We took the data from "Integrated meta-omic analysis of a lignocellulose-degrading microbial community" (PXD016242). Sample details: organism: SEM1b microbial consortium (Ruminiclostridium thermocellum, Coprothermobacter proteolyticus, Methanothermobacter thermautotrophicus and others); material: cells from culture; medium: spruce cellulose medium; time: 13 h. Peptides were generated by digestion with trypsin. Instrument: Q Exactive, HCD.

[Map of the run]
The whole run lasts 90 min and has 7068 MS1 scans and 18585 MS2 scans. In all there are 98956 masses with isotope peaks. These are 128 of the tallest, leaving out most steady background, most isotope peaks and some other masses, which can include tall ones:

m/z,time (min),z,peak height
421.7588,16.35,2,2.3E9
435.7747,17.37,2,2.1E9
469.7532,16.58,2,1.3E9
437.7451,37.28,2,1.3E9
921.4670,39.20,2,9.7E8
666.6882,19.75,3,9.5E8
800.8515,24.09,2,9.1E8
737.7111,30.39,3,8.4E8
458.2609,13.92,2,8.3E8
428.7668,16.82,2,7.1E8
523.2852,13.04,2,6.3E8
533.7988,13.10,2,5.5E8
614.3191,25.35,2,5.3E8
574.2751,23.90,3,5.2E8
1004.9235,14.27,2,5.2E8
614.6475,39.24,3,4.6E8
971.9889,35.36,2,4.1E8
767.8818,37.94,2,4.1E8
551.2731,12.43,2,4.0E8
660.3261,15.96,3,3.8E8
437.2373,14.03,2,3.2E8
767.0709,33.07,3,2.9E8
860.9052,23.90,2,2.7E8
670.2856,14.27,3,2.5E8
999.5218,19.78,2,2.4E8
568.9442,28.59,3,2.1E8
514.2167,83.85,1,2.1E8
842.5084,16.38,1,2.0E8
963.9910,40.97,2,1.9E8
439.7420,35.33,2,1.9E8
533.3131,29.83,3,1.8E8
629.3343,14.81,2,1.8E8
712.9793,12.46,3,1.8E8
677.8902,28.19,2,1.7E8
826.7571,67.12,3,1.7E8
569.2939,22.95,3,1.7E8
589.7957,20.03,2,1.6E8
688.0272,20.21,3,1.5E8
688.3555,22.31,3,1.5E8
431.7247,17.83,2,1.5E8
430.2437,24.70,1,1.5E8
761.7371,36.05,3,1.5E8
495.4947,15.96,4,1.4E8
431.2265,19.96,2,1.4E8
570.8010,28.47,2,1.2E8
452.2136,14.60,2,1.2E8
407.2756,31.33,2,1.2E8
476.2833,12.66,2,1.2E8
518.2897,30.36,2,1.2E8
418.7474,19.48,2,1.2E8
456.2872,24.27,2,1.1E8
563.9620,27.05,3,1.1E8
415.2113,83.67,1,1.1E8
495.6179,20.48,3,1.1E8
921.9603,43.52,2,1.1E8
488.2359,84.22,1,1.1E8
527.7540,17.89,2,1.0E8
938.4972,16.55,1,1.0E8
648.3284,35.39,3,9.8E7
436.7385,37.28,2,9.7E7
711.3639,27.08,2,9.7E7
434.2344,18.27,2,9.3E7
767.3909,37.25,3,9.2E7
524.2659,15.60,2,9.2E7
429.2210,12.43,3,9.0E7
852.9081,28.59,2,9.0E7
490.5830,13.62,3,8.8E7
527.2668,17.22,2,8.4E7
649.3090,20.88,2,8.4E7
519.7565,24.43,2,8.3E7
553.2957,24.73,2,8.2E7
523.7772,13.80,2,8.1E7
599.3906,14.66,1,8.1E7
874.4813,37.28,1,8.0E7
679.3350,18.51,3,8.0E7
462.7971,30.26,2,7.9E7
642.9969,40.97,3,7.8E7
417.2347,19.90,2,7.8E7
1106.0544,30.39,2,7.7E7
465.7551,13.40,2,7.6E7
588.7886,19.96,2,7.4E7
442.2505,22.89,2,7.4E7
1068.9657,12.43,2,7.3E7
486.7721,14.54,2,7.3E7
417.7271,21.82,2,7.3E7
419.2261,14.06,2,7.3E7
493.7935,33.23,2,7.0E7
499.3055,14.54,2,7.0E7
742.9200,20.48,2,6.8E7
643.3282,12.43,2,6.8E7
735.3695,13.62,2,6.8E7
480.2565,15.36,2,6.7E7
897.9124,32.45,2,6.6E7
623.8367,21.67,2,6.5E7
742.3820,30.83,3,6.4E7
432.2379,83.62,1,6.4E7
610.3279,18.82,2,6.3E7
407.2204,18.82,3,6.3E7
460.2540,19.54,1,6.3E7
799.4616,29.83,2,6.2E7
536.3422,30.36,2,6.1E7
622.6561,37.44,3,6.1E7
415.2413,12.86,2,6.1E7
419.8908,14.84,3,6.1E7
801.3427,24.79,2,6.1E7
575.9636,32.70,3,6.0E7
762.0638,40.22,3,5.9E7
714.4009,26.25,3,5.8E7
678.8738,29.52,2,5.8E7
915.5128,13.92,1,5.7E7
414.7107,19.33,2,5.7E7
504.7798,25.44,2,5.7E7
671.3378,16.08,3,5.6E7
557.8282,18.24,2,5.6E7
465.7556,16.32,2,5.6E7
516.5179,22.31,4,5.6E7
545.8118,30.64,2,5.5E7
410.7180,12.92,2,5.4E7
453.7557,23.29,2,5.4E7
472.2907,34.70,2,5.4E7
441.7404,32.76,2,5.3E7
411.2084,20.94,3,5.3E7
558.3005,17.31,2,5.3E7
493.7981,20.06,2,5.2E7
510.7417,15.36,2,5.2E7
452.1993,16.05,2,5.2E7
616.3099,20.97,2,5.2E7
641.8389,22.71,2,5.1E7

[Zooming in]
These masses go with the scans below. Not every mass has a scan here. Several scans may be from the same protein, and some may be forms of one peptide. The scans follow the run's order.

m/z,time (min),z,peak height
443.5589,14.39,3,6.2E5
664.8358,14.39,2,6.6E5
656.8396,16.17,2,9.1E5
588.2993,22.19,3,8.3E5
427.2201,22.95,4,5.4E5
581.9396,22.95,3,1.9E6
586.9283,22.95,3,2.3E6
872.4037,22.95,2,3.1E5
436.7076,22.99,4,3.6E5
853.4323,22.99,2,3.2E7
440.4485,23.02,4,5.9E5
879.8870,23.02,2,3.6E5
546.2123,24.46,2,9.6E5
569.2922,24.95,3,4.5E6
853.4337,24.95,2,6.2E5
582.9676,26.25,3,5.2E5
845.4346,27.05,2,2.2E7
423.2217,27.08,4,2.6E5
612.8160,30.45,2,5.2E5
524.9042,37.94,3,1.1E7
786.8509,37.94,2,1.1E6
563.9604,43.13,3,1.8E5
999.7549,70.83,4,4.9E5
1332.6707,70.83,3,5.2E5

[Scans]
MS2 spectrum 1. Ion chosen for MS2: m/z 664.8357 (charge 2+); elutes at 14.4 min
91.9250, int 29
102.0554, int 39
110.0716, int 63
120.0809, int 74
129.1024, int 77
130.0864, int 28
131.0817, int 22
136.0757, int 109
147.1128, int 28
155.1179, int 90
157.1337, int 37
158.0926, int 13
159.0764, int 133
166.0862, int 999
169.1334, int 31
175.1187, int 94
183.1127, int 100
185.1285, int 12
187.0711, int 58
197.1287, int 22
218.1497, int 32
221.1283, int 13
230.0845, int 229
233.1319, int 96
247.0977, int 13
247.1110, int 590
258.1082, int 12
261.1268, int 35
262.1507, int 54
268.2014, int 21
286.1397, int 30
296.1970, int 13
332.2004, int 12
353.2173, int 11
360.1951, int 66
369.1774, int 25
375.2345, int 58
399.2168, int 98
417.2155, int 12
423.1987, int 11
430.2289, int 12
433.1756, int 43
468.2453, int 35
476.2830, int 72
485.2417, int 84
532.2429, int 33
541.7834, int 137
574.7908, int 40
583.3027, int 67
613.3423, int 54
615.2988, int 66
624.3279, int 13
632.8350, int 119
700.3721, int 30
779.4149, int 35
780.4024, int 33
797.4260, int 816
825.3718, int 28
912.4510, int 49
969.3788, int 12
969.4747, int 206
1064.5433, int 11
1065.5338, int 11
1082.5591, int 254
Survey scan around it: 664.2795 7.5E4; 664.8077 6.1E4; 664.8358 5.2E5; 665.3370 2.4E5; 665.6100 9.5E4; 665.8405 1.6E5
Call: VM[+15.9949]IGDPSHTLSR
Est. probability: 99%
Protein: Alkyl hydroperoxide reductase C (Cthe_1965, A3DGV4, Acetivibrio thermocellus)
Peak identities: immonium H (110.0716), y1-NH3 (158.0926), y1 (175.1187), b2-CH4SO (183.1127), int. M[+15.9949]I-CO (233.1319), b2 (247.1110), int. M[+15.9949]I (261.1268), y2 (262.1507), int. IGD (286.1397), b3-CH4SO (296.1970), a3 (332.2004), b4-CH4SO (353.2173), b3 (360.1951), y3 (375.2345), y7²⁺ (399.2168), b4 (417.2155), int. PSHT (423.1987), int. M[+15.9949]IGD (433.1756), b5-CH4SO (468.2453), y4 (476.2830), y9²⁺ (485.2417), b5 (532.2429), y10²⁺ (541.7834), y11-CH4SO²⁺ (583.3027), y5 (613.3423), y11²⁺ (615.2988), parent-CH4SO²⁺ (632.8350), y6 (700.3721), y7-H2O (779.4149), y7-NH3 (780.4024), y7 (797.4260), y8 (912.4510), y9 (969.4747), y10-H2O (1064.5433), y10-NH3 (1065.5338), y10 (1082.5591)

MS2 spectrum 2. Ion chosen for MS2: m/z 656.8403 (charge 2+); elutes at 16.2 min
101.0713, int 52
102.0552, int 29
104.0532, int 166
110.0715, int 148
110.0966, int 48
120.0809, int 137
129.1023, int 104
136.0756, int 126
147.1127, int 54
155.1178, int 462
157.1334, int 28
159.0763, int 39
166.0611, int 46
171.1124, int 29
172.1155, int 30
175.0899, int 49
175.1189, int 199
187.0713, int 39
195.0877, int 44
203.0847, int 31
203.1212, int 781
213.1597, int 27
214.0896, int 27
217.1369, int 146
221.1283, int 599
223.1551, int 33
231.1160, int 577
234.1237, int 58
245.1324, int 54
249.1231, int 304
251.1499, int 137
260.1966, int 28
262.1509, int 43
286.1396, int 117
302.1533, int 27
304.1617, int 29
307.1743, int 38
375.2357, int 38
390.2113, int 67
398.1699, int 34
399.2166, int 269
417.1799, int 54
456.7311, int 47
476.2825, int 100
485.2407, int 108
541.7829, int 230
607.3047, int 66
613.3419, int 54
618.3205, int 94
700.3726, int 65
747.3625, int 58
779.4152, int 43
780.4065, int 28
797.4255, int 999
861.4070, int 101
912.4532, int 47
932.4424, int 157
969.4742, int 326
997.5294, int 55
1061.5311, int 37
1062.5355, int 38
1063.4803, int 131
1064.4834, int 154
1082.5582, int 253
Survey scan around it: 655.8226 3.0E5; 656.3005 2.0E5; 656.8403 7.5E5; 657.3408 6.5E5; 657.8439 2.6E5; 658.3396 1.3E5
Relative to scan 1, this peptide measures about 15.99 Da lighter. Recurring here: scan 1's y6, y7, y7²⁺, y8, y9, y9²⁺, y10 and y10²⁺. Moved by the same mass, divided by the ion's charge: scan 1's b2 to 231.1160, y11²⁺ to 607.3047.
Call: VMIGDPSHTLSR
Est. probability: 99%
Protein: Alkyl hydroperoxide reductase C (Cthe_1965, A3DGV4, Acetivibrio thermocellus)
Peak identities: immonium M (104.0532), immonium H (110.0715), int. IG (171.1124), y1 (175.1189), a2 (203.1212), int. MI-CO (217.1369), b2 (231.1160), int. MI (245.1324), y2 (262.1509), int. IGD (286.1396), int. MIG (302.1533), y3 (375.2357), y7-H2O²⁺ (390.2113), y7²⁺ (399.2166), int. MIGD (417.1799), y8²⁺ (456.7311), y4 (476.2825), y9²⁺ (485.2407), y10²⁺ (541.7829), y11²⁺ (607.3047), y5 (613.3419), y6 (700.3726), y7-H2O (779.4152), y7-NH3 (780.4065), y7 (797.4255), y8 (912.4532), y9 (969.4742), y10 (1082.5582)

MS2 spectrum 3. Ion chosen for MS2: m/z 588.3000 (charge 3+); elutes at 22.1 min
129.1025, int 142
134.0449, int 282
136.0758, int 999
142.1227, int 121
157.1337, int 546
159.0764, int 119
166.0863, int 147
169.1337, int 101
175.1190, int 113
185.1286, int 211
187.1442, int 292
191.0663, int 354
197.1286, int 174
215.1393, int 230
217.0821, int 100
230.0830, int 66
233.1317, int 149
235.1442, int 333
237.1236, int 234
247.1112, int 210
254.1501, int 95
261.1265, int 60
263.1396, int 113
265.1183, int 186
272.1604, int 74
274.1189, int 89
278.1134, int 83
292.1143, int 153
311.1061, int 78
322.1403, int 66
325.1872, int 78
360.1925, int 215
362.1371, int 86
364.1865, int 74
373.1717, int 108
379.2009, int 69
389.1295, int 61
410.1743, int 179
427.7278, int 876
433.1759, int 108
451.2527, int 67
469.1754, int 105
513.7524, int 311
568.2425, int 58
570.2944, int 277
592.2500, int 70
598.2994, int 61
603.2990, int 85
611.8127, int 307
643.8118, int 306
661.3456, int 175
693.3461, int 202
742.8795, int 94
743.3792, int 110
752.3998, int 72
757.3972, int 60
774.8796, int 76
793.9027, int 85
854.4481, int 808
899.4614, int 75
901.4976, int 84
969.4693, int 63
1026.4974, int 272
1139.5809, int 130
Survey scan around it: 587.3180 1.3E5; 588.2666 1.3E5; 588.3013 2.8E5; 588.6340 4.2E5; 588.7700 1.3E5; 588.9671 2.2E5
Call: ITYVM[+15.9949]IGDPSH[+57.0215]TLSR
Est. probability: 70%
Protein: Alkyl hydroperoxide reductase C (Cthe_1965, A3DGV4, Acetivibrio thermocellus), if the peptide is right
Peak identities: immonium Y (136.0758), y1 (175.1190), a2 (187.1442), b2-H2O (197.1286), b2 (215.1393), int. M[+15.9949]I-CO (233.1317), int. YV-CO (235.1442), int. TY-CO (237.1236), int. VM[+15.9949] (247.1112), int. M[+15.9949]I (261.1265), int. YV (263.1396), int. TY (265.1183), b3-H2O (360.1925), int. TYV (364.1865), y6²⁺ (379.2009), int. YVM[+15.9949] (410.1743), y7²⁺ (427.7278), int. M[+15.9949]IGD (433.1759), y9²⁺ (513.7524), y10²⁺ (570.2944), y11-CH4SO²⁺ (611.8127), y11²⁺ (643.8118), y12-CH4SO²⁺ (661.3456), y12²⁺ (693.3461), y13-CH4SO²⁺ (742.8795), y13-CH4SO²⁺ isotope (743.3792), y6 (757.3972), y13²⁺ (774.8796), y7 (854.4481), y8 (969.4693), y9 (1026.4974), y10 (1139.5809)

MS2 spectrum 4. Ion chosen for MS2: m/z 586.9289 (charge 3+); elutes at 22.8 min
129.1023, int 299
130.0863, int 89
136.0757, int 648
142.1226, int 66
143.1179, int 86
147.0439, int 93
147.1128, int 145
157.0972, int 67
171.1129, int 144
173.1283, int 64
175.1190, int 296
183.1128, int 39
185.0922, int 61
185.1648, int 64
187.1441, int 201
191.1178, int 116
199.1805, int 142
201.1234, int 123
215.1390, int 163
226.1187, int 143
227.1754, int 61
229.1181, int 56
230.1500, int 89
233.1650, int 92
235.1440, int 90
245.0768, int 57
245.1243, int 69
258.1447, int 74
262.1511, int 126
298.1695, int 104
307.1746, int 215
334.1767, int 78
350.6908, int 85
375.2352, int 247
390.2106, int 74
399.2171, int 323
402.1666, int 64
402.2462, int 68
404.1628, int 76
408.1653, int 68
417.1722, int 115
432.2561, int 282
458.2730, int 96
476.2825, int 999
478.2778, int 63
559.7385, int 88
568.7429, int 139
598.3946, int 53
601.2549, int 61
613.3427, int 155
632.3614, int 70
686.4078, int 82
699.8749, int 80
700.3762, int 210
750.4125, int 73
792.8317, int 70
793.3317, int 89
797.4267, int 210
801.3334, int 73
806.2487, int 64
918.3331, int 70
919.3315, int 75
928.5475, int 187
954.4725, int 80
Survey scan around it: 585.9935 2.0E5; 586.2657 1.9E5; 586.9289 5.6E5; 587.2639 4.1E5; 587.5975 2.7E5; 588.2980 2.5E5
Compared with scan 1, the neutral mass is about 430.11 Da heavier. The peaks in common include that scan's y1, y2, y3, y4, y5, y6, y7 and y7²⁺.
Call: ITYVM[+15.9949]IGDPSHTLSR plus an iron(III) ion in place of three protons (+52.911 Da), site not determined
Est. probability: 90%
Protein: Alkyl hydroperoxide reductase C (Cthe_1965, A3DGV4, Acetivibrio thermocellus)
Peak identities: immonium Y (136.0757), int. IG-CO (143.1179), int. PS-CO (157.0972), int. IG (171.1129), int. LS-CO (173.1283), y1 (175.1190), int. LS-H2O (183.1128), int. PS (185.0922), a2 (187.1441), int. LS (201.1234), b2 (215.1390), y2-NH3 (245.1243), y2 (262.1511), y5-H2O²⁺ (298.1695), y5²⁺ (307.1746), y6²⁺ (350.6908), y3 (375.2352), y7-H2O²⁺ (390.2106), y7²⁺ (399.2171), y4-H2O (458.2730), y4 (476.2825), y5 (613.3427), y6 (700.3762), b14²⁺ (792.8317), b14²⁺ isotope (793.3317), y7 (797.4267)

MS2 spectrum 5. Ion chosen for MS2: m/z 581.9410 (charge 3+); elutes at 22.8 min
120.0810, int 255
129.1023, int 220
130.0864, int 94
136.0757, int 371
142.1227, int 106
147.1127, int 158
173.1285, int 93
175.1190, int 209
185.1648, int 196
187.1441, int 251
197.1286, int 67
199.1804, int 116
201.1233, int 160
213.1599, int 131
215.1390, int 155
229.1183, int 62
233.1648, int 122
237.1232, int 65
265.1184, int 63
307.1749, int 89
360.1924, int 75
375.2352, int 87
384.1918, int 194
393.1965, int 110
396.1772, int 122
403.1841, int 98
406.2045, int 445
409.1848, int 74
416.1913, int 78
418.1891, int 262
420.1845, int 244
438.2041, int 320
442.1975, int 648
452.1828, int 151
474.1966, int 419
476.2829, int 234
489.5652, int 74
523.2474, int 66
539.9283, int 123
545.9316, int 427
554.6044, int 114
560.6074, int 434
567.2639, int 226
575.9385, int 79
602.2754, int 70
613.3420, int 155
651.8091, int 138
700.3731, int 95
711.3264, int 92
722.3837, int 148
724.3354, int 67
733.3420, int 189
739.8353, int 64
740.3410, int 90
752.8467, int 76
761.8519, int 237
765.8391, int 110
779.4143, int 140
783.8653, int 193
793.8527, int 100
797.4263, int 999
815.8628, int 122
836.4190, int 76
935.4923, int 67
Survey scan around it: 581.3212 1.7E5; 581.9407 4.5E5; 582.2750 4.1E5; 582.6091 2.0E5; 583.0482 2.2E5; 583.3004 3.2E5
Compared with scan 4, the neutral mass is about 14.96 Da lighter. The peaks in common include scan 4's b2, y1, y3, y4, y5, y5²⁺, y6 and y7.
Call: ITYVM[+15.9949]IGDPSHTLSR with a calcium ion in place of two protons (+37.947 Da) (unlocalised)
Est. probability: 90%
Protein: Alkyl hydroperoxide reductase C (Cthe_1965, A3DGV4, Acetivibrio thermocellus)
Peak identities: immonium Y (136.0757), y1 (175.1190), a2 (187.1441), b2-H2O (197.1286), b2 (215.1390), y5²⁺ (307.1749), b3-H2O (360.1924), y3 (375.2352), y4 (476.2829), parent-CH4SO³⁺ (560.6074), parent-H2O³⁺ (575.9385), y5 (613.3420), y6 (700.3731), y7-H2O (779.4143), y14-CH4SO²⁺ (783.8653), y7 (797.4263), y14²⁺ (815.8628)

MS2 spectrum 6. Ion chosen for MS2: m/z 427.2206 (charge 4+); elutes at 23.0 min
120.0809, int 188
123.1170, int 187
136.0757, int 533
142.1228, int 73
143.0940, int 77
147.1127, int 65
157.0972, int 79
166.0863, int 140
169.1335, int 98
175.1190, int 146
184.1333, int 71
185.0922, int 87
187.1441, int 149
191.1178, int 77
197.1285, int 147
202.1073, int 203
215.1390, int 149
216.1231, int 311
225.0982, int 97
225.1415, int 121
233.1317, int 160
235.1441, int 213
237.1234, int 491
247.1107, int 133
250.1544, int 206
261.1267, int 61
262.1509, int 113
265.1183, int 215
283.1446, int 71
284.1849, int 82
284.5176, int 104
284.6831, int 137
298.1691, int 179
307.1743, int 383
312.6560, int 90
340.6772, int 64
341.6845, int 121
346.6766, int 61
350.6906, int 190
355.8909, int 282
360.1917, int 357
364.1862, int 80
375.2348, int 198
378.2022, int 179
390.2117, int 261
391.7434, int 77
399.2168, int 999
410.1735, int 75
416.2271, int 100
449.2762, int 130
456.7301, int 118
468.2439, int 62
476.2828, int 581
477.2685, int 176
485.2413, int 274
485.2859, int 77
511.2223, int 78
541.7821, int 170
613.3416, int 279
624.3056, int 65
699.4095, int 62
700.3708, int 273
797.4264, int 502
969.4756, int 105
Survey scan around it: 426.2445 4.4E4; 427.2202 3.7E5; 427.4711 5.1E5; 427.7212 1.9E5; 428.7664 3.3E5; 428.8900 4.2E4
Relative to scan 5, this peptide measures about 37.95 Da lighter. Recurring here: that scan's b2, y1, y3, y4, y5, y5²⁺, y6 and y7.
Call: ITYVM[+15.9949]IGDPSHTLSR
Est. probability: 99%
Protein: Alkyl hydroperoxide reductase C (Cthe_1965, A3DGV4, Acetivibrio thermocellus)
Peak identities: immonium Y (136.0757), int. PS-CO (157.0972), y1 (175.1190), int. PS (185.0922), a2 (187.1441), b2-H2O (197.1285), b2 (215.1390), int. SH (225.0982), int. M[+15.9949]I-CO (233.1317), int. TY-CO (237.1234), int. VM[+15.9949] (247.1107), int. M[+15.9949]I (261.1267), y2 (262.1509), int. TY (265.1183), y5-H2O²⁺ (298.1691), y5²⁺ (307.1743), y6-H2O²⁺ (341.6845), y6²⁺ (350.6906), b3-H2O (360.1917), int. TYV (364.1862), y3 (375.2348), b3 (378.2022), y7-H2O²⁺ (390.2117), y7²⁺ (399.2168), int. YVM[+15.9949] (410.1735), a4 (449.2762), y8²⁺ (456.7301), y4 (476.2828), b4 (477.2685), y9²⁺ (485.2413), int. TYVM[+15.9949] (511.2223), y10²⁺ (541.7821), y5 (613.3416), b5 (624.3056), y6 (700.3708), y7 (797.4264), y9 (969.4756)

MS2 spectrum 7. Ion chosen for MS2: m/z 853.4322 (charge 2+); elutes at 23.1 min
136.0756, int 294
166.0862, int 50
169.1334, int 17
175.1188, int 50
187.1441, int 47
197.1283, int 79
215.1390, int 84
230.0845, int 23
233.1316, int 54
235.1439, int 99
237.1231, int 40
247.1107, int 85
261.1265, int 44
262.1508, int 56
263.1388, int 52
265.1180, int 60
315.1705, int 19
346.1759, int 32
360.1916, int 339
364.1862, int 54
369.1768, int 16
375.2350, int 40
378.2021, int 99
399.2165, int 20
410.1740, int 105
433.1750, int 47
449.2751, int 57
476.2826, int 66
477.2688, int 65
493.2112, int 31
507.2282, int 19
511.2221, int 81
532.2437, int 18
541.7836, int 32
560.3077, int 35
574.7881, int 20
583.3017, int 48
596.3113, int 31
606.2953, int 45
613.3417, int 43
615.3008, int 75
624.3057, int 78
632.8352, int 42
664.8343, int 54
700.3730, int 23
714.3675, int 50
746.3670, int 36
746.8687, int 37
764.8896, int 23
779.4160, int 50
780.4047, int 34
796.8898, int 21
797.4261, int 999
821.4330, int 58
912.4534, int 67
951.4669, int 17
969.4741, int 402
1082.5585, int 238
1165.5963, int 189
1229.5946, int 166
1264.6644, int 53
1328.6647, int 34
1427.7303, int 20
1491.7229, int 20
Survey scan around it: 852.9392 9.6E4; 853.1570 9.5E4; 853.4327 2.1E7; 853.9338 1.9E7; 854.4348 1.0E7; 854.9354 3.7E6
Same neutral mass as scan 6, at another charge and at about the same time. Shared peaks include that scan's y3, y4, y5, y6, y7, y7²⁺, y9 and y10²⁺.
Call: ITYVM[+15.9949]IGDPSHTLSR
Est. probability: 99%
Protein: Alkyl hydroperoxide reductase C (Cthe_1965, A3DGV4, Acetivibrio thermocellus)
Peak identities: immonium Y (136.0756), y1 (175.1188), a2 (187.1441), b2-H2O (197.1283), b2 (215.1390), int. M[+15.9949]I-CO (233.1316), int. YV-CO (235.1439), int. TY-CO (237.1231), int. VM[+15.9949] (247.1107), int. M[+15.9949]I (261.1265), y2 (262.1508), int. YV (263.1388), int. TY (265.1180), int. TYV-H2O (346.1759), b3-H2O (360.1916), int. TYV (364.1862), y3 (375.2350), b3 (378.2021), y7²⁺ (399.2165), int. YVM[+15.9949] (410.1740), int. M[+15.9949]IGD (433.1750), a4 (449.2751), y4 (476.2826), b4 (477.2688), int. TYVM[+15.9949] (511.2221), y10²⁺ (541.7836), b5-CH4SO (560.3077), y11-CH4SO²⁺ (583.3017), y5-NH3 (596.3113), b5-H2O (606.2953), y5 (613.3417), y11²⁺ (615.3008), b5 (624.3057), y12-CH4SO²⁺ (632.8352), y12²⁺ (664.8343), y6 (700.3730), y13-CH4SO²⁺ (714.3675), y13²⁺ (746.3670), y13²⁺ isotope (746.8687), y14-CH4SO²⁺ (764.8896), y7-H2O (779.4160), y7-NH3 (780.4047), y14²⁺ (796.8898), y7 (797.4261), parent-CH4SO²⁺ (821.4330), y8 (912.4534), y9-H2O (951.4669), y9 (969.4741), y10 (1082.5585), y11-CH4SO (1165.5963), y11 (1229.5946), y12-CH4SO (1264.6644), y12 (1328.6647), y13-CH4SO (1427.7303), y13 (1491.7229)

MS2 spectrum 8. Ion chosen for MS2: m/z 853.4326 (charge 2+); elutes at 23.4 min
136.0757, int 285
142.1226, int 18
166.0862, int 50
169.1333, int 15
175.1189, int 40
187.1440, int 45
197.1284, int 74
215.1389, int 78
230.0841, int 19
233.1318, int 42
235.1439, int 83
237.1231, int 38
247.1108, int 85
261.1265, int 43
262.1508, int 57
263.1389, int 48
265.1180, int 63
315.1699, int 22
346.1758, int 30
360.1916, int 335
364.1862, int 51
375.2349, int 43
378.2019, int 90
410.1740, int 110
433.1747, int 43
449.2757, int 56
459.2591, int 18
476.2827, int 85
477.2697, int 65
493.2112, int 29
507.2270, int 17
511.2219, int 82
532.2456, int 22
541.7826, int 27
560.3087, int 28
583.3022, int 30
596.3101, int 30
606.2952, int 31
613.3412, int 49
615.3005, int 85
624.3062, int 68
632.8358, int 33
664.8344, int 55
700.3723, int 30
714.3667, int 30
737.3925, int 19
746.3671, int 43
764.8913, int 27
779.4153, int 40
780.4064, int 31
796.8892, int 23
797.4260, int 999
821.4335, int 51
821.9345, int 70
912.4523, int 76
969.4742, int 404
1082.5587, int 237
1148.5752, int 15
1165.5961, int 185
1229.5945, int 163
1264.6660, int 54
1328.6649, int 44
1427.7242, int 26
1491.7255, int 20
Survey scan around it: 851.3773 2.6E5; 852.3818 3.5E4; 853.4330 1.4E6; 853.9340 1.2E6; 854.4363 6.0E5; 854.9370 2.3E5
The same precursor as scan 7 and at about the same time. The peaks in common include scan 7's y10²⁺, y11, y11²⁺, y12, y12²⁺, y13, y13²⁺ and y14²⁺.
Call: ITYVM[+15.9949]IGDPSHTLSR
Est. probability: 99%
Protein: Alkyl hydroperoxide reductase C (Cthe_1965, A3DGV4, Acetivibrio thermocellus)
Peak identities: immonium Y (136.0757), y1 (175.1189), a2 (187.1440), b2-H2O (197.1284), b2 (215.1389), int. M[+15.9949]I-CO (233.1318), int. YV-CO (235.1439), int. TY-CO (237.1231), int. VM[+15.9949] (247.1108), int. M[+15.9949]I (261.1265), y2 (262.1508), int. YV (263.1389), int. TY (265.1180), int. TYV-H2O (346.1758), b3-H2O (360.1916), int. TYV (364.1862), y3 (375.2349), b3 (378.2019), int. YVM[+15.9949] (410.1740), int. M[+15.9949]IGD (433.1747), a4 (449.2757), b4-H2O (459.2591), y4 (476.2827), b4 (477.2697), int. TYVM[+15.9949] (511.2219), y10²⁺ (541.7826), b5-CH4SO (560.3087), y11-CH4SO²⁺ (583.3022), y5-NH3 (596.3101), b5-H2O (606.2952), y5 (613.3412), y11²⁺ (615.3005), b5 (624.3062), y12-CH4SO²⁺ (632.8358), y12²⁺ (664.8344), y6 (700.3723), y13-CH4SO²⁺ (714.3667), b6 (737.3925), y13²⁺ (746.3671), y14-CH4SO²⁺ (764.8913), y7-H2O (779.4153), y7-NH3 (780.4064), y14²⁺ (796.8892), y7 (797.4260), parent-CH4SO²⁺ (821.4335), parent-CH4SO²⁺ isotope (821.9345), y8 (912.4523), y9 (969.4742), y10 (1082.5587), y11-CH4SO (1165.5961), y11 (1229.5945), y12-CH4SO (1264.6660), y12 (1328.6649), y13-CH4SO (1427.7242), y13 (1491.7255)

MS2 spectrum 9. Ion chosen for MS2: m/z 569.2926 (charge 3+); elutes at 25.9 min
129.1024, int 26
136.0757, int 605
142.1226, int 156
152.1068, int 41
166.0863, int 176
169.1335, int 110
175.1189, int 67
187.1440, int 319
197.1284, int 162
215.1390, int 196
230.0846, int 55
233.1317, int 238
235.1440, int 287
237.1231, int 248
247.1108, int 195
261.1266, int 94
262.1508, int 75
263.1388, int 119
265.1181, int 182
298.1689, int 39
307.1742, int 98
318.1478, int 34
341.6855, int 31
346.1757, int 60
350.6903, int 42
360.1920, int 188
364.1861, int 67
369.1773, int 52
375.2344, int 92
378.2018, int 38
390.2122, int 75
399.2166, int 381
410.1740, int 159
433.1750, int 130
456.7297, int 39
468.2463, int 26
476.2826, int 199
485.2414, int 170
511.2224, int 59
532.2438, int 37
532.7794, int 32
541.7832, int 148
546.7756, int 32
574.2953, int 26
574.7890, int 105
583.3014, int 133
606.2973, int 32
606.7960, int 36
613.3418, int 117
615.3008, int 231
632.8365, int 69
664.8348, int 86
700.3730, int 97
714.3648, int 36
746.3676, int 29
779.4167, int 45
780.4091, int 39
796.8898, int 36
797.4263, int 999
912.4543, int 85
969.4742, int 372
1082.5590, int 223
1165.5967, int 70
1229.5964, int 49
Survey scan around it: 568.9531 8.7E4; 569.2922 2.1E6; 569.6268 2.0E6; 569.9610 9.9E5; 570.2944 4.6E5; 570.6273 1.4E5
The same neutral mass as scan 6, in a different charge state, but 3 min later. Shared peaks include scan 6's y6, y6²⁺, y7, y7²⁺, y8²⁺, y9, y9²⁺ and y10²⁺.
Call: ITYVM[+15.9949]IGDPSHTLSR
Est. probability: 99%
Protein: Alkyl hydroperoxide reductase C (Cthe_1965, A3DGV4, Acetivibrio thermocellus)
Peak identities: immonium Y (136.0757), y1 (175.1189), a2 (187.1440), b2-H2O (197.1284), b2 (215.1390), int. M[+15.9949]I-CO (233.1317), int. YV-CO (235.1440), int. TY-CO (237.1231), int. VM[+15.9949] (247.1108), int. M[+15.9949]I (261.1266), y2 (262.1508), int. YV (263.1388), int. TY (265.1181), y5-H2O²⁺ (298.1689), y5²⁺ (307.1742), int. M[+15.9949]IG (318.1478), y6-H2O²⁺ (341.6855), int. TYV-H2O (346.1757), y6²⁺ (350.6903), b3-H2O (360.1920), int. TYV (364.1861), y3 (375.2344), b3 (378.2018), y7-H2O²⁺ (390.2122), y7²⁺ (399.2166), int. YVM[+15.9949] (410.1740), int. M[+15.9949]IGD (433.1750), y8²⁺ (456.7297), y4 (476.2826), y9²⁺ (485.2414), int. TYVM[+15.9949] (511.2224), y10-H2O²⁺ (532.7794), y10²⁺ (541.7832), y11-CH4SO²⁺ (583.3014), b5-H2O (606.2973), y5 (613.3418), y11²⁺ (615.3008), y12-CH4SO²⁺ (632.8365), y12²⁺ (664.8348), y6 (700.3730), y13-CH4SO²⁺ (714.3648), y13²⁺ (746.3676), y7-H2O (779.4167), y14²⁺ (796.8898), y7 (797.4263), y8 (912.4543), y9 (969.4742), y10 (1082.5590), y11-CH4SO (1165.5967), y11 (1229.5964)

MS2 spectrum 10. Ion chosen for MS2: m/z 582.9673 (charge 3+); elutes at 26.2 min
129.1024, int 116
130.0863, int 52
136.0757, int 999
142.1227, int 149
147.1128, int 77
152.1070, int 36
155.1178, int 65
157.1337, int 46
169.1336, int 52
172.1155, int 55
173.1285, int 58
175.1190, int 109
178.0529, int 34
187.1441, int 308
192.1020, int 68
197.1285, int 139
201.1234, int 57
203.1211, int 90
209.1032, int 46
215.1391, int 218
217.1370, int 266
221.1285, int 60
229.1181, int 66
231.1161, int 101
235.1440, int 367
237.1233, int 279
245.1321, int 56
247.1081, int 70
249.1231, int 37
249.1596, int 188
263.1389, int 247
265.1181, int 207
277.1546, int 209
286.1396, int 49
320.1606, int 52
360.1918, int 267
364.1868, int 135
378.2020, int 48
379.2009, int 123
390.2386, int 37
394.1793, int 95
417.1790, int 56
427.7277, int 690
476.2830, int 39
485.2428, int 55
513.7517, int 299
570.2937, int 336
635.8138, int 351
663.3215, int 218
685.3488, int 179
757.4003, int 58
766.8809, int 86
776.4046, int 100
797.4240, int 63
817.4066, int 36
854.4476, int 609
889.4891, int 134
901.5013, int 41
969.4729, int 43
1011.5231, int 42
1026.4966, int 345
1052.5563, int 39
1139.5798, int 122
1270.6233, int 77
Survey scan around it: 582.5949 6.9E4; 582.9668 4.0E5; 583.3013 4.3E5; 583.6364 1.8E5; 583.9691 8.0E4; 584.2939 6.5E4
Relative to scan 9, this peptide measures about 41.02 Da heavier. Shared peaks include scan 9's b2, b3, y1 and y4. Shifted by that mass, divided by the ion's charge: scan 9's y11 to 1270.6233, y11²⁺ to 635.8138, y12²⁺ to 685.3488, y13²⁺ to 766.8809, y14²⁺ to 817.4066.
Call: ITYVMIGDPSH[+57.0215]TLSR
Est. probability: 75%
Protein: Alkyl hydroperoxide reductase C (Cthe_1965, A3DGV4, Acetivibrio thermocellus), if the peptide is right
Peak identities: immonium Y (136.0757), int. LS-CO (173.1285), y1 (175.1190), a2 (187.1441), b2-H2O (197.1285), int. LS (201.1234), int. VM-CO (203.1211), b2 (215.1391), int. MI-CO (217.1370), int. VM (231.1161), int. YV-CO (235.1440), int. TY-CO (237.1233), int. MI (245.1321), int. TY-H2O (247.1081), int. YV (263.1389), int. TY (265.1181), int. IGD (286.1396), b3-H2O (360.1918), int. TYV (364.1868), b3 (378.2020), y6²⁺ (379.2009), int. YVM (394.1793), int. MIGD (417.1790), y7²⁺ (427.7277), y4 (476.2830), y8²⁺ (485.2428), y9²⁺ (513.7517), y10²⁺ (570.2937), y11²⁺ (635.8138), y12²⁺ (685.3488), y6 (757.4003), y13²⁺ (766.8809), y14²⁺ (817.4066), y7 (854.4476), y8 (969.4729), y9 (1026.4966), y10 (1139.5798), y11 (1270.6233)

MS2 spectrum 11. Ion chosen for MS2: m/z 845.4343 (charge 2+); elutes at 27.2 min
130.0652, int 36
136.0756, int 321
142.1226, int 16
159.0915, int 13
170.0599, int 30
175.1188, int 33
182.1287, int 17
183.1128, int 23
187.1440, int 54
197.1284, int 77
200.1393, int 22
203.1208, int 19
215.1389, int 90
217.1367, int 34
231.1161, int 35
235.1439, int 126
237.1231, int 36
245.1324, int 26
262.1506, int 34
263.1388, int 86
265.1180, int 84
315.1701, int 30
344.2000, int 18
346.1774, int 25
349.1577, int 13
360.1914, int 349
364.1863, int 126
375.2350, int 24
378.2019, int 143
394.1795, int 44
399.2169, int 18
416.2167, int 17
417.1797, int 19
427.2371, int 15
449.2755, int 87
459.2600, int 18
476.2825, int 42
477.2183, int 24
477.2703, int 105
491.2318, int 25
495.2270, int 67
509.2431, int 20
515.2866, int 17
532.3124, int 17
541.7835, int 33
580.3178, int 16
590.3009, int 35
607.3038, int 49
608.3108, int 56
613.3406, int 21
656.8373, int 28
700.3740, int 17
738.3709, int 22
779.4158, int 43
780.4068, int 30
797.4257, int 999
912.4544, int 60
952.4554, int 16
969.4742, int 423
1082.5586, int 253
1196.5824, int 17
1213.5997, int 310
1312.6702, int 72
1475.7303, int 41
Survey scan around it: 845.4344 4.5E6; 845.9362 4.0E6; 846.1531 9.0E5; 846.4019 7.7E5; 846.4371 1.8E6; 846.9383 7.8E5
Relative to scan 7, the neutral mass is about 16.00 Da lighter. Recurring here: scan 7's y5, y6, y7, y7²⁺, y8, y9, y10 and y10²⁺. Shifted by that mass, divided by the ion's charge: scan 7's b5 to 608.3108, y11 to 1213.5997, y11²⁺ to 607.3038, y12 to 1312.6702, y12²⁺ to 656.8373.
Call: ITYVMIGDPSHTLSR
Est. probability: 99%
Protein: Alkyl hydroperoxide reductase C (Cthe_1965, A3DGV4, Acetivibrio thermocellus)
Peak identities: immonium Y (136.0756), y1 (175.1188), a2 (187.1440), b2-H2O (197.1284), int. VM-CO (203.1208), b2 (215.1389), int. MI-CO (217.1367), int. VM (231.1161), int. YV-CO (235.1439), int. TY-CO (237.1231), int. MI (245.1324), y2 (262.1506), int. YV (263.1388), int. TY (265.1180), int. VMI (344.2000), int. TYV-H2O (346.1774), b3-H2O (360.1914), int. TYV (364.1863), y3 (375.2350), b3 (378.2019), int. YVM (394.1795), y7²⁺ (399.2169), int. MIGD (417.1797), a4 (449.2755), b4-H2O (459.2600), y4 (476.2825), b4 (477.2703), int. TYVM (495.2270), y10²⁺ (541.7835), a5 (580.3178), b5-H2O (590.3009), y11²⁺ (607.3038), b5 (608.3108), y5 (613.3406), y12²⁺ (656.8373), y6 (700.3740), y13²⁺ (738.3709), y7-H2O (779.4158), y7-NH3 (780.4068), y7 (797.4257), y8 (912.4544), y9-NH3 (952.4554), y9 (969.4742), y10 (1082.5586), b11-H2O (1196.5824), y11 (1213.5997), y12 (1312.6702), y13 (1475.7303)

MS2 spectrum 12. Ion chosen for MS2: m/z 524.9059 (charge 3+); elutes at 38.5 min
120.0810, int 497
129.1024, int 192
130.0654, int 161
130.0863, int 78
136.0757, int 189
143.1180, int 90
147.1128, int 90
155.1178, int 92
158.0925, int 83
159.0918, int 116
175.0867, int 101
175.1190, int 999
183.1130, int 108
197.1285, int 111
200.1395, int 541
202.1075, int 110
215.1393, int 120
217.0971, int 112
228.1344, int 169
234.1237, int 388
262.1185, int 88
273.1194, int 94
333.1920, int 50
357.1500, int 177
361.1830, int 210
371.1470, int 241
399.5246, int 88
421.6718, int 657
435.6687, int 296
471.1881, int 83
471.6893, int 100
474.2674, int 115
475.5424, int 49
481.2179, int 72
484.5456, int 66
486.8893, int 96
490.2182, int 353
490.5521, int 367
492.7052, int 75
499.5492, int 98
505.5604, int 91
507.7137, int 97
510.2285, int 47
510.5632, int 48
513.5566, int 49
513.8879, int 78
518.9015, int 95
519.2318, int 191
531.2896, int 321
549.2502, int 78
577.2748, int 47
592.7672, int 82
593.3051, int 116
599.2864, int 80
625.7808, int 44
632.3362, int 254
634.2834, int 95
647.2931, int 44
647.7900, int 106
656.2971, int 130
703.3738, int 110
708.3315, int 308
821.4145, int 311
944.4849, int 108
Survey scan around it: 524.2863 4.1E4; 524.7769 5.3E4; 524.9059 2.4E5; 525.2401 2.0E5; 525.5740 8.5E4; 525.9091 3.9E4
Call: NFDVLNEATGLADR with a calcium ion in place of two protons (+37.947 Da); the site is not settled
Est. probability: 90%
Protein: Alkyl hydroperoxide reductase C (Cthe_1965, A3DGV4, Acetivibrio thermocellus)
Peak identities: immonium F (120.0810), y1-NH3 (158.0925), y1 (175.1190), a2 (234.1237), b2 (262.1185), y2-NH3 (273.1194), y3 (361.1830), y11³⁺ (399.5246), y4 (474.2674), y13³⁺ (486.8893), y9²⁺ (492.7052), parent-H2O³⁺ (518.9015), parent-NH3³⁺ (519.2318), y5 (531.2896), y10²⁺ (549.2502), y6 (632.3362), y12-H2O²⁺ (647.2931), y12²⁺ (656.2971), y7 (703.3738)

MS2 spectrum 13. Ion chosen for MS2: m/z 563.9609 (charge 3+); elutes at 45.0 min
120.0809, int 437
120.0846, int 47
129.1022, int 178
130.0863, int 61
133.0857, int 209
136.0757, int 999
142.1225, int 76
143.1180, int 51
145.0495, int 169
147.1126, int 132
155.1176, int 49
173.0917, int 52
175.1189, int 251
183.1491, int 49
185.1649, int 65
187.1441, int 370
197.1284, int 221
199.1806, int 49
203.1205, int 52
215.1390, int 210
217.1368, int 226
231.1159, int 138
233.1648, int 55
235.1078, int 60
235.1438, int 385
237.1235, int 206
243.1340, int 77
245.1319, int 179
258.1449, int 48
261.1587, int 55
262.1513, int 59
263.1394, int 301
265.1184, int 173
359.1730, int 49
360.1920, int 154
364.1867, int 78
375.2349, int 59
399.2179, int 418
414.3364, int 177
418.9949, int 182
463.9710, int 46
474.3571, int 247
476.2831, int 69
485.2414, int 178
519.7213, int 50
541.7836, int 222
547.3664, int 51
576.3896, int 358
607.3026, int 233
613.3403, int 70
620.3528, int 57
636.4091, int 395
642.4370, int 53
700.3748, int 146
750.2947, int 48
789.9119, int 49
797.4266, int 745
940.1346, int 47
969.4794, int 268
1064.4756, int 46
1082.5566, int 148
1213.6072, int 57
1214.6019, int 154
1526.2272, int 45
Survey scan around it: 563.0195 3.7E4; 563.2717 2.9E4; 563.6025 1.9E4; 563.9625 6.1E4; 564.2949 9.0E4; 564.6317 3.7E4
The same neutral mass as scan 11, at another charge, but 18 min later. Shared peaks include scan 11's y6, y7, y7²⁺, y9, y10, y10²⁺, y11 and y11²⁺.
Call: ITYVMIGDPSHTLSR
Est. probability: 99%
Protein: Alkyl hydroperoxide reductase C (Cthe_1965, A3DGV4, Acetivibrio thermocellus)
Peak identities: immonium Y (136.0757), y1 (175.1189), a2 (187.1441), b2-H2O (197.1284), int. VM-CO (203.1205), b2 (215.1390), int. MI-CO (217.1368), int. VM (231.1159), int. YV-CO (235.1438), int. TY-CO (237.1235), int. MI (245.1319), y2 (262.1513), int. YV (263.1394), int. TY (265.1184), b3-H2O (360.1920), int. TYV (364.1867), y3 (375.2349), y7²⁺ (399.2179), y4 (476.2831), y9²⁺ (485.2414), y10²⁺ (541.7836), y11²⁺ (607.3026), y5 (613.3403), y6 (700.3748), y7 (797.4266), y9 (969.4794), y10 (1082.5566), y11 (1213.6072)

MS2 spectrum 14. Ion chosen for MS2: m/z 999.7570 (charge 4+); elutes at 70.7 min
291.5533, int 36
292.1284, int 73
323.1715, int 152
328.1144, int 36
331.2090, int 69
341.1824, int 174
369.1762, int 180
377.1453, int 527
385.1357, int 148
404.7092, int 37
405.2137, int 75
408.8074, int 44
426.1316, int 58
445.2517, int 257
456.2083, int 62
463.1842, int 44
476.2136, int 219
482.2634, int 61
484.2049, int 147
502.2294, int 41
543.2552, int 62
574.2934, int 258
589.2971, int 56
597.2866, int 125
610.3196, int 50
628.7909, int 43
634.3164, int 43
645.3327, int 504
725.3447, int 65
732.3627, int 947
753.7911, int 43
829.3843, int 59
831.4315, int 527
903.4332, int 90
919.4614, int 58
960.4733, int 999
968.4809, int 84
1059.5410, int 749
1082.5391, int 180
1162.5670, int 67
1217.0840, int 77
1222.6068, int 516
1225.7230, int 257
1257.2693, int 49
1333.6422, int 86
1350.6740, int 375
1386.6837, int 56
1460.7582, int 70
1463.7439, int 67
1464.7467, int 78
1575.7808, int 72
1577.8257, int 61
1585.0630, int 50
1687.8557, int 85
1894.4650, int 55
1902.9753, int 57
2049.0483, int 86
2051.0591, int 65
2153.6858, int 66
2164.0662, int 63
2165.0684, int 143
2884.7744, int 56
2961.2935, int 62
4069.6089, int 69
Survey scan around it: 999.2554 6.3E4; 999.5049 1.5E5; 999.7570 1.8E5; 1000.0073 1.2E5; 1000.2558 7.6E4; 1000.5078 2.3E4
Call: NFDVLN[+0.9840]EATGLADRGTFIIDPDGVIQYVEVSAENVGR isolated at M+1
Est. probability: 70%
Next best: NFDVLNEATGLADRGTFIIDPDGVIQYVEVSAENVGR isolated at M+2 (prob. 20%)
Deamidation and a 13C precursor both add about 1 Da.
Protein: Alkyl hydroperoxide reductase C (Cthe_1965, A3DGV4, Acetivibrio thermocellus)
Peak identities (top candidate): int. QY (292.1284), y6²⁺ (323.1715), int. DPD (328.1144), y3 (331.2090), int. PDGV (369.1762), b3 (377.1453), int. DPDG (385.1357), int. IQY (405.2137), y4 (445.2517), b4 (476.2136), int. PDGVI (482.2634), y5 (574.2934), b5 (589.2971), int. PDGVIQ (610.3196), y6 (645.3327), y7 (732.3627), b16-H2O²⁺ (829.3843), y8 (831.4315), y9 (960.4733), b18²⁺ (968.4809), y10 (1059.5410), b20²⁺ (1082.5391), b23²⁺ (1217.0840), y11 (1222.6068), y12-NH3 (1333.6422), y12 (1350.6740), y13 (1463.7439), y13 isotope (1464.7467), b19 (2049.0483), b20 (2164.0662), b20 isotope (2165.0684)

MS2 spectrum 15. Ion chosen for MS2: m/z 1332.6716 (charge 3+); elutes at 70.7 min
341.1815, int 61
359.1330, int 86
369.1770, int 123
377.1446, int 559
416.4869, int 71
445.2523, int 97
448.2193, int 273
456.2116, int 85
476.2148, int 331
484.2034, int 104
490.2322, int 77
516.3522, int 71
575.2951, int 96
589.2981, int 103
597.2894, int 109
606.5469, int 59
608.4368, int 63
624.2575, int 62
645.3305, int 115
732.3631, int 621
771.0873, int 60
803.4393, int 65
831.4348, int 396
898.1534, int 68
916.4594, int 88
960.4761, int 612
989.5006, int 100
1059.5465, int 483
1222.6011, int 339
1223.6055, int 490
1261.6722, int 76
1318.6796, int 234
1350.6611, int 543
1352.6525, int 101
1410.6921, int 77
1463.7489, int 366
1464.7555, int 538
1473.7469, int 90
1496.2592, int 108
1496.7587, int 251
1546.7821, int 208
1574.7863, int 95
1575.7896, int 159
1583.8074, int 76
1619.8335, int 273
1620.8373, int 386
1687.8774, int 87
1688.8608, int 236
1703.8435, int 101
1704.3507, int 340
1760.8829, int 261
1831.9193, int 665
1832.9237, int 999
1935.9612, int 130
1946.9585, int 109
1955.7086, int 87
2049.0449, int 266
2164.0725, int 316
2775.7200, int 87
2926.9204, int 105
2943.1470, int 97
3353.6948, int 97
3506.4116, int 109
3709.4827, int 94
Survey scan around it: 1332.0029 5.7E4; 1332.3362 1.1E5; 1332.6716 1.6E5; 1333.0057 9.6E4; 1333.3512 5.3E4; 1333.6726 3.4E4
Call: NFDVLN[+0.9840]EATGLADRGTFIIDPDGVIQYVEVSAENVGR isolated at M+1
Est. probability: 90%
Protein: Alkyl hydroperoxide reductase C (Cthe_1965, A3DGV4, Acetivibrio thermocellus)
Peak identities: b3-H2O (359.1330), int. PDGV (369.1770), b3 (377.1446), y4 (445.2523), a4 (448.2193), b4 (476.2148), b5 (589.2981), y6 (645.3305), y7 (732.3631), y8 (831.4348), y17²⁺ (916.4594), y9 (960.4761), y10 (1059.5465), y11 (1222.6011), y11 isotope (1223.6055), y12 (1350.6611), y26²⁺ (1410.6921), y13 (1463.7489), y13 isotope (1464.7555), y15 (1619.8335), y15 isotope (1620.8373), y32²⁺ (1703.8435), y32²⁺ isotope (1704.3507), y17 (1831.9193), y17 isotope (1832.9237), b18 (1935.9612), y18 (1946.9585), b19 (2049.0449), b20 (2164.0725)

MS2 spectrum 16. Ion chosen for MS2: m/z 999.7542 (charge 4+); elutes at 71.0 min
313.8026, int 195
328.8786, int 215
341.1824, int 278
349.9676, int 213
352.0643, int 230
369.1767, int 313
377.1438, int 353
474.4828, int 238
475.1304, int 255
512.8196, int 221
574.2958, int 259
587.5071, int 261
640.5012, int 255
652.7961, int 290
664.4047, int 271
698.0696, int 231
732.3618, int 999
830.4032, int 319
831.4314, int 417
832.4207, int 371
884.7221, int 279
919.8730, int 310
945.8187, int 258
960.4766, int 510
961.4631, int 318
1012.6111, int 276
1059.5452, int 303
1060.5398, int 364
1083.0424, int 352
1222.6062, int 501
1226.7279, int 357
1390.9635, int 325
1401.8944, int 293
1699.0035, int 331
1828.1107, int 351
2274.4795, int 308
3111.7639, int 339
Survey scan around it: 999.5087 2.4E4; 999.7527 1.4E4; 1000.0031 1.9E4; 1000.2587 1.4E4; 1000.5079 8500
Call: NFDVLNEATGLADRGTFIIDPDGVIQYVEVSAENVGR isolated at M+2
Est. probability: 55%
Protein: Alkyl hydroperoxide reductase C (Cthe_1965, A3DGV4, Acetivibrio thermocellus), if the peptide is right
Peak identities: int. PDGV (369.1767), b3 (377.1438), y5 (574.2958), y7 (732.3618), y8 (831.4314), y9 (960.4766), y10 (1059.5452), y10 isotope (1060.5398), y11 (1222.6062)

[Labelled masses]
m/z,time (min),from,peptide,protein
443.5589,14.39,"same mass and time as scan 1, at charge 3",VM[+15.9949]IGDPSHTLSR,Alkyl hydroperoxide reductase C (A3DGV4)
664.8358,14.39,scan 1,VM[+15.9949]IGDPSHTLSR,Alkyl hydroperoxide reductase C (A3DGV4)
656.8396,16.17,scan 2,VMIGDPSHTLSR,Alkyl hydroperoxide reductase C (A3DGV4)
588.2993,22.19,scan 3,ITYVM[+15.9949]IGDPSH[+57.0215]TLSR (uncertain),"Alkyl hydroperoxide reductase C (A3DGV4), if the peptide is right"
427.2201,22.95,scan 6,ITYVM[+15.9949]IGDPSHTLSR,Alkyl hydroperoxide reductase C (A3DGV4)
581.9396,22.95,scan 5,"ITYVM[+15.9949]IGDPSHTLSR and a calcium ion in place of two protons (+37.947 Da), position not fixed by the fragments",Alkyl hydroperoxide reductase C (A3DGV4)
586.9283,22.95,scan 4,ITYVM[+15.9949]IGDPSHTLSR with an iron(III) ion in place of three protons (+52.911 Da) (unlocalised),Alkyl hydroperoxide reductase C (A3DGV4)
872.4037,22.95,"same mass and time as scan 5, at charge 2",ITYVM[+15.9949]IGDPSHTLSR with a calcium ion in place of two protons (+37.947 Da); the site is not settled,Alkyl hydroperoxide reductase C (A3DGV4)
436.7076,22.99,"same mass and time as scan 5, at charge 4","ITYVM[+15.9949]IGDPSHTLSR plus a calcium ion in place of two protons (+37.947 Da), site not determined",Alkyl hydroperoxide reductase C (A3DGV4)
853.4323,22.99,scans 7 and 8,ITYVM[+15.9949]IGDPSHTLSR,Alkyl hydroperoxide reductase C (A3DGV4)
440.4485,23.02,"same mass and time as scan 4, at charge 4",ITYVM[+15.9949]IGDPSHTLSR + an iron(III) ion in place of three protons (+52.911 Da) (site open),Alkyl hydroperoxide reductase C (A3DGV4)
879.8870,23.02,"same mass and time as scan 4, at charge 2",ITYVM[+15.9949]IGDPSHTLSR + an iron(III) ion in place of three protons (+52.911 Da) (site open),Alkyl hydroperoxide reductase C (A3DGV4)
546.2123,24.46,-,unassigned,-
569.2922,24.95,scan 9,ITYVM[+15.9949]IGDPSHTLSR,Alkyl hydroperoxide reductase C (A3DGV4)
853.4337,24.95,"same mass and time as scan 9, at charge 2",ITYVM[+15.9949]IGDPSHTLSR,Alkyl hydroperoxide reductase C (A3DGV4)
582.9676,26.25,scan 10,ITYVMIGDPSH[+57.0215]TLSR (uncertain),"Alkyl hydroperoxide reductase C (A3DGV4), if the peptide is right"
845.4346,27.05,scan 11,ITYVMIGDPSHTLSR,Alkyl hydroperoxide reductase C (A3DGV4)
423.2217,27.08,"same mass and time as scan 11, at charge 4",ITYVMIGDPSHTLSR,Alkyl hydroperoxide reductase C (A3DGV4)
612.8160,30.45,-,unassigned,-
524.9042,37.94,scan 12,"NFDVLNEATGLADR plus a calcium ion in place of two protons (+37.947 Da), site not determined",Alkyl hydroperoxide reductase C (A3DGV4)
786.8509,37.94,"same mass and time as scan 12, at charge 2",NFDVLNEATGLADR + a calcium ion in place of two protons (+37.947 Da) (site open),Alkyl hydroperoxide reductase C (A3DGV4)
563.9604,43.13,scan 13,ITYVMIGDPSHTLSR,Alkyl hydroperoxide reductase C (A3DGV4)
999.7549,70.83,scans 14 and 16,NFDVLN[+0.9840]EATGLADRGTFIIDPDGVIQYVEVSAENVGR isolated at M+1 (uncertain),Alkyl hydroperoxide reductase C (A3DGV4)
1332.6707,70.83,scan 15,NFDVLN[+0.9840]EATGLADRGTFIIDPDGVIQYVEVSAENVGR isolated at M+1,Alkyl hydroperoxide reductase C (A3DGV4)

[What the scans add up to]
- Scans 1, 2, 4, 5, 6, 7, 8, 9, 11, 12, 13, 14 and 15: 4 peptides of Alkyl hydroperoxide reductase C (Cthe_1965, A3DGV4, Acetivibrio thermocellus). These scans cover residues 92-143 of its 187 residues. Scans 3, 10 and 16 may belong here too.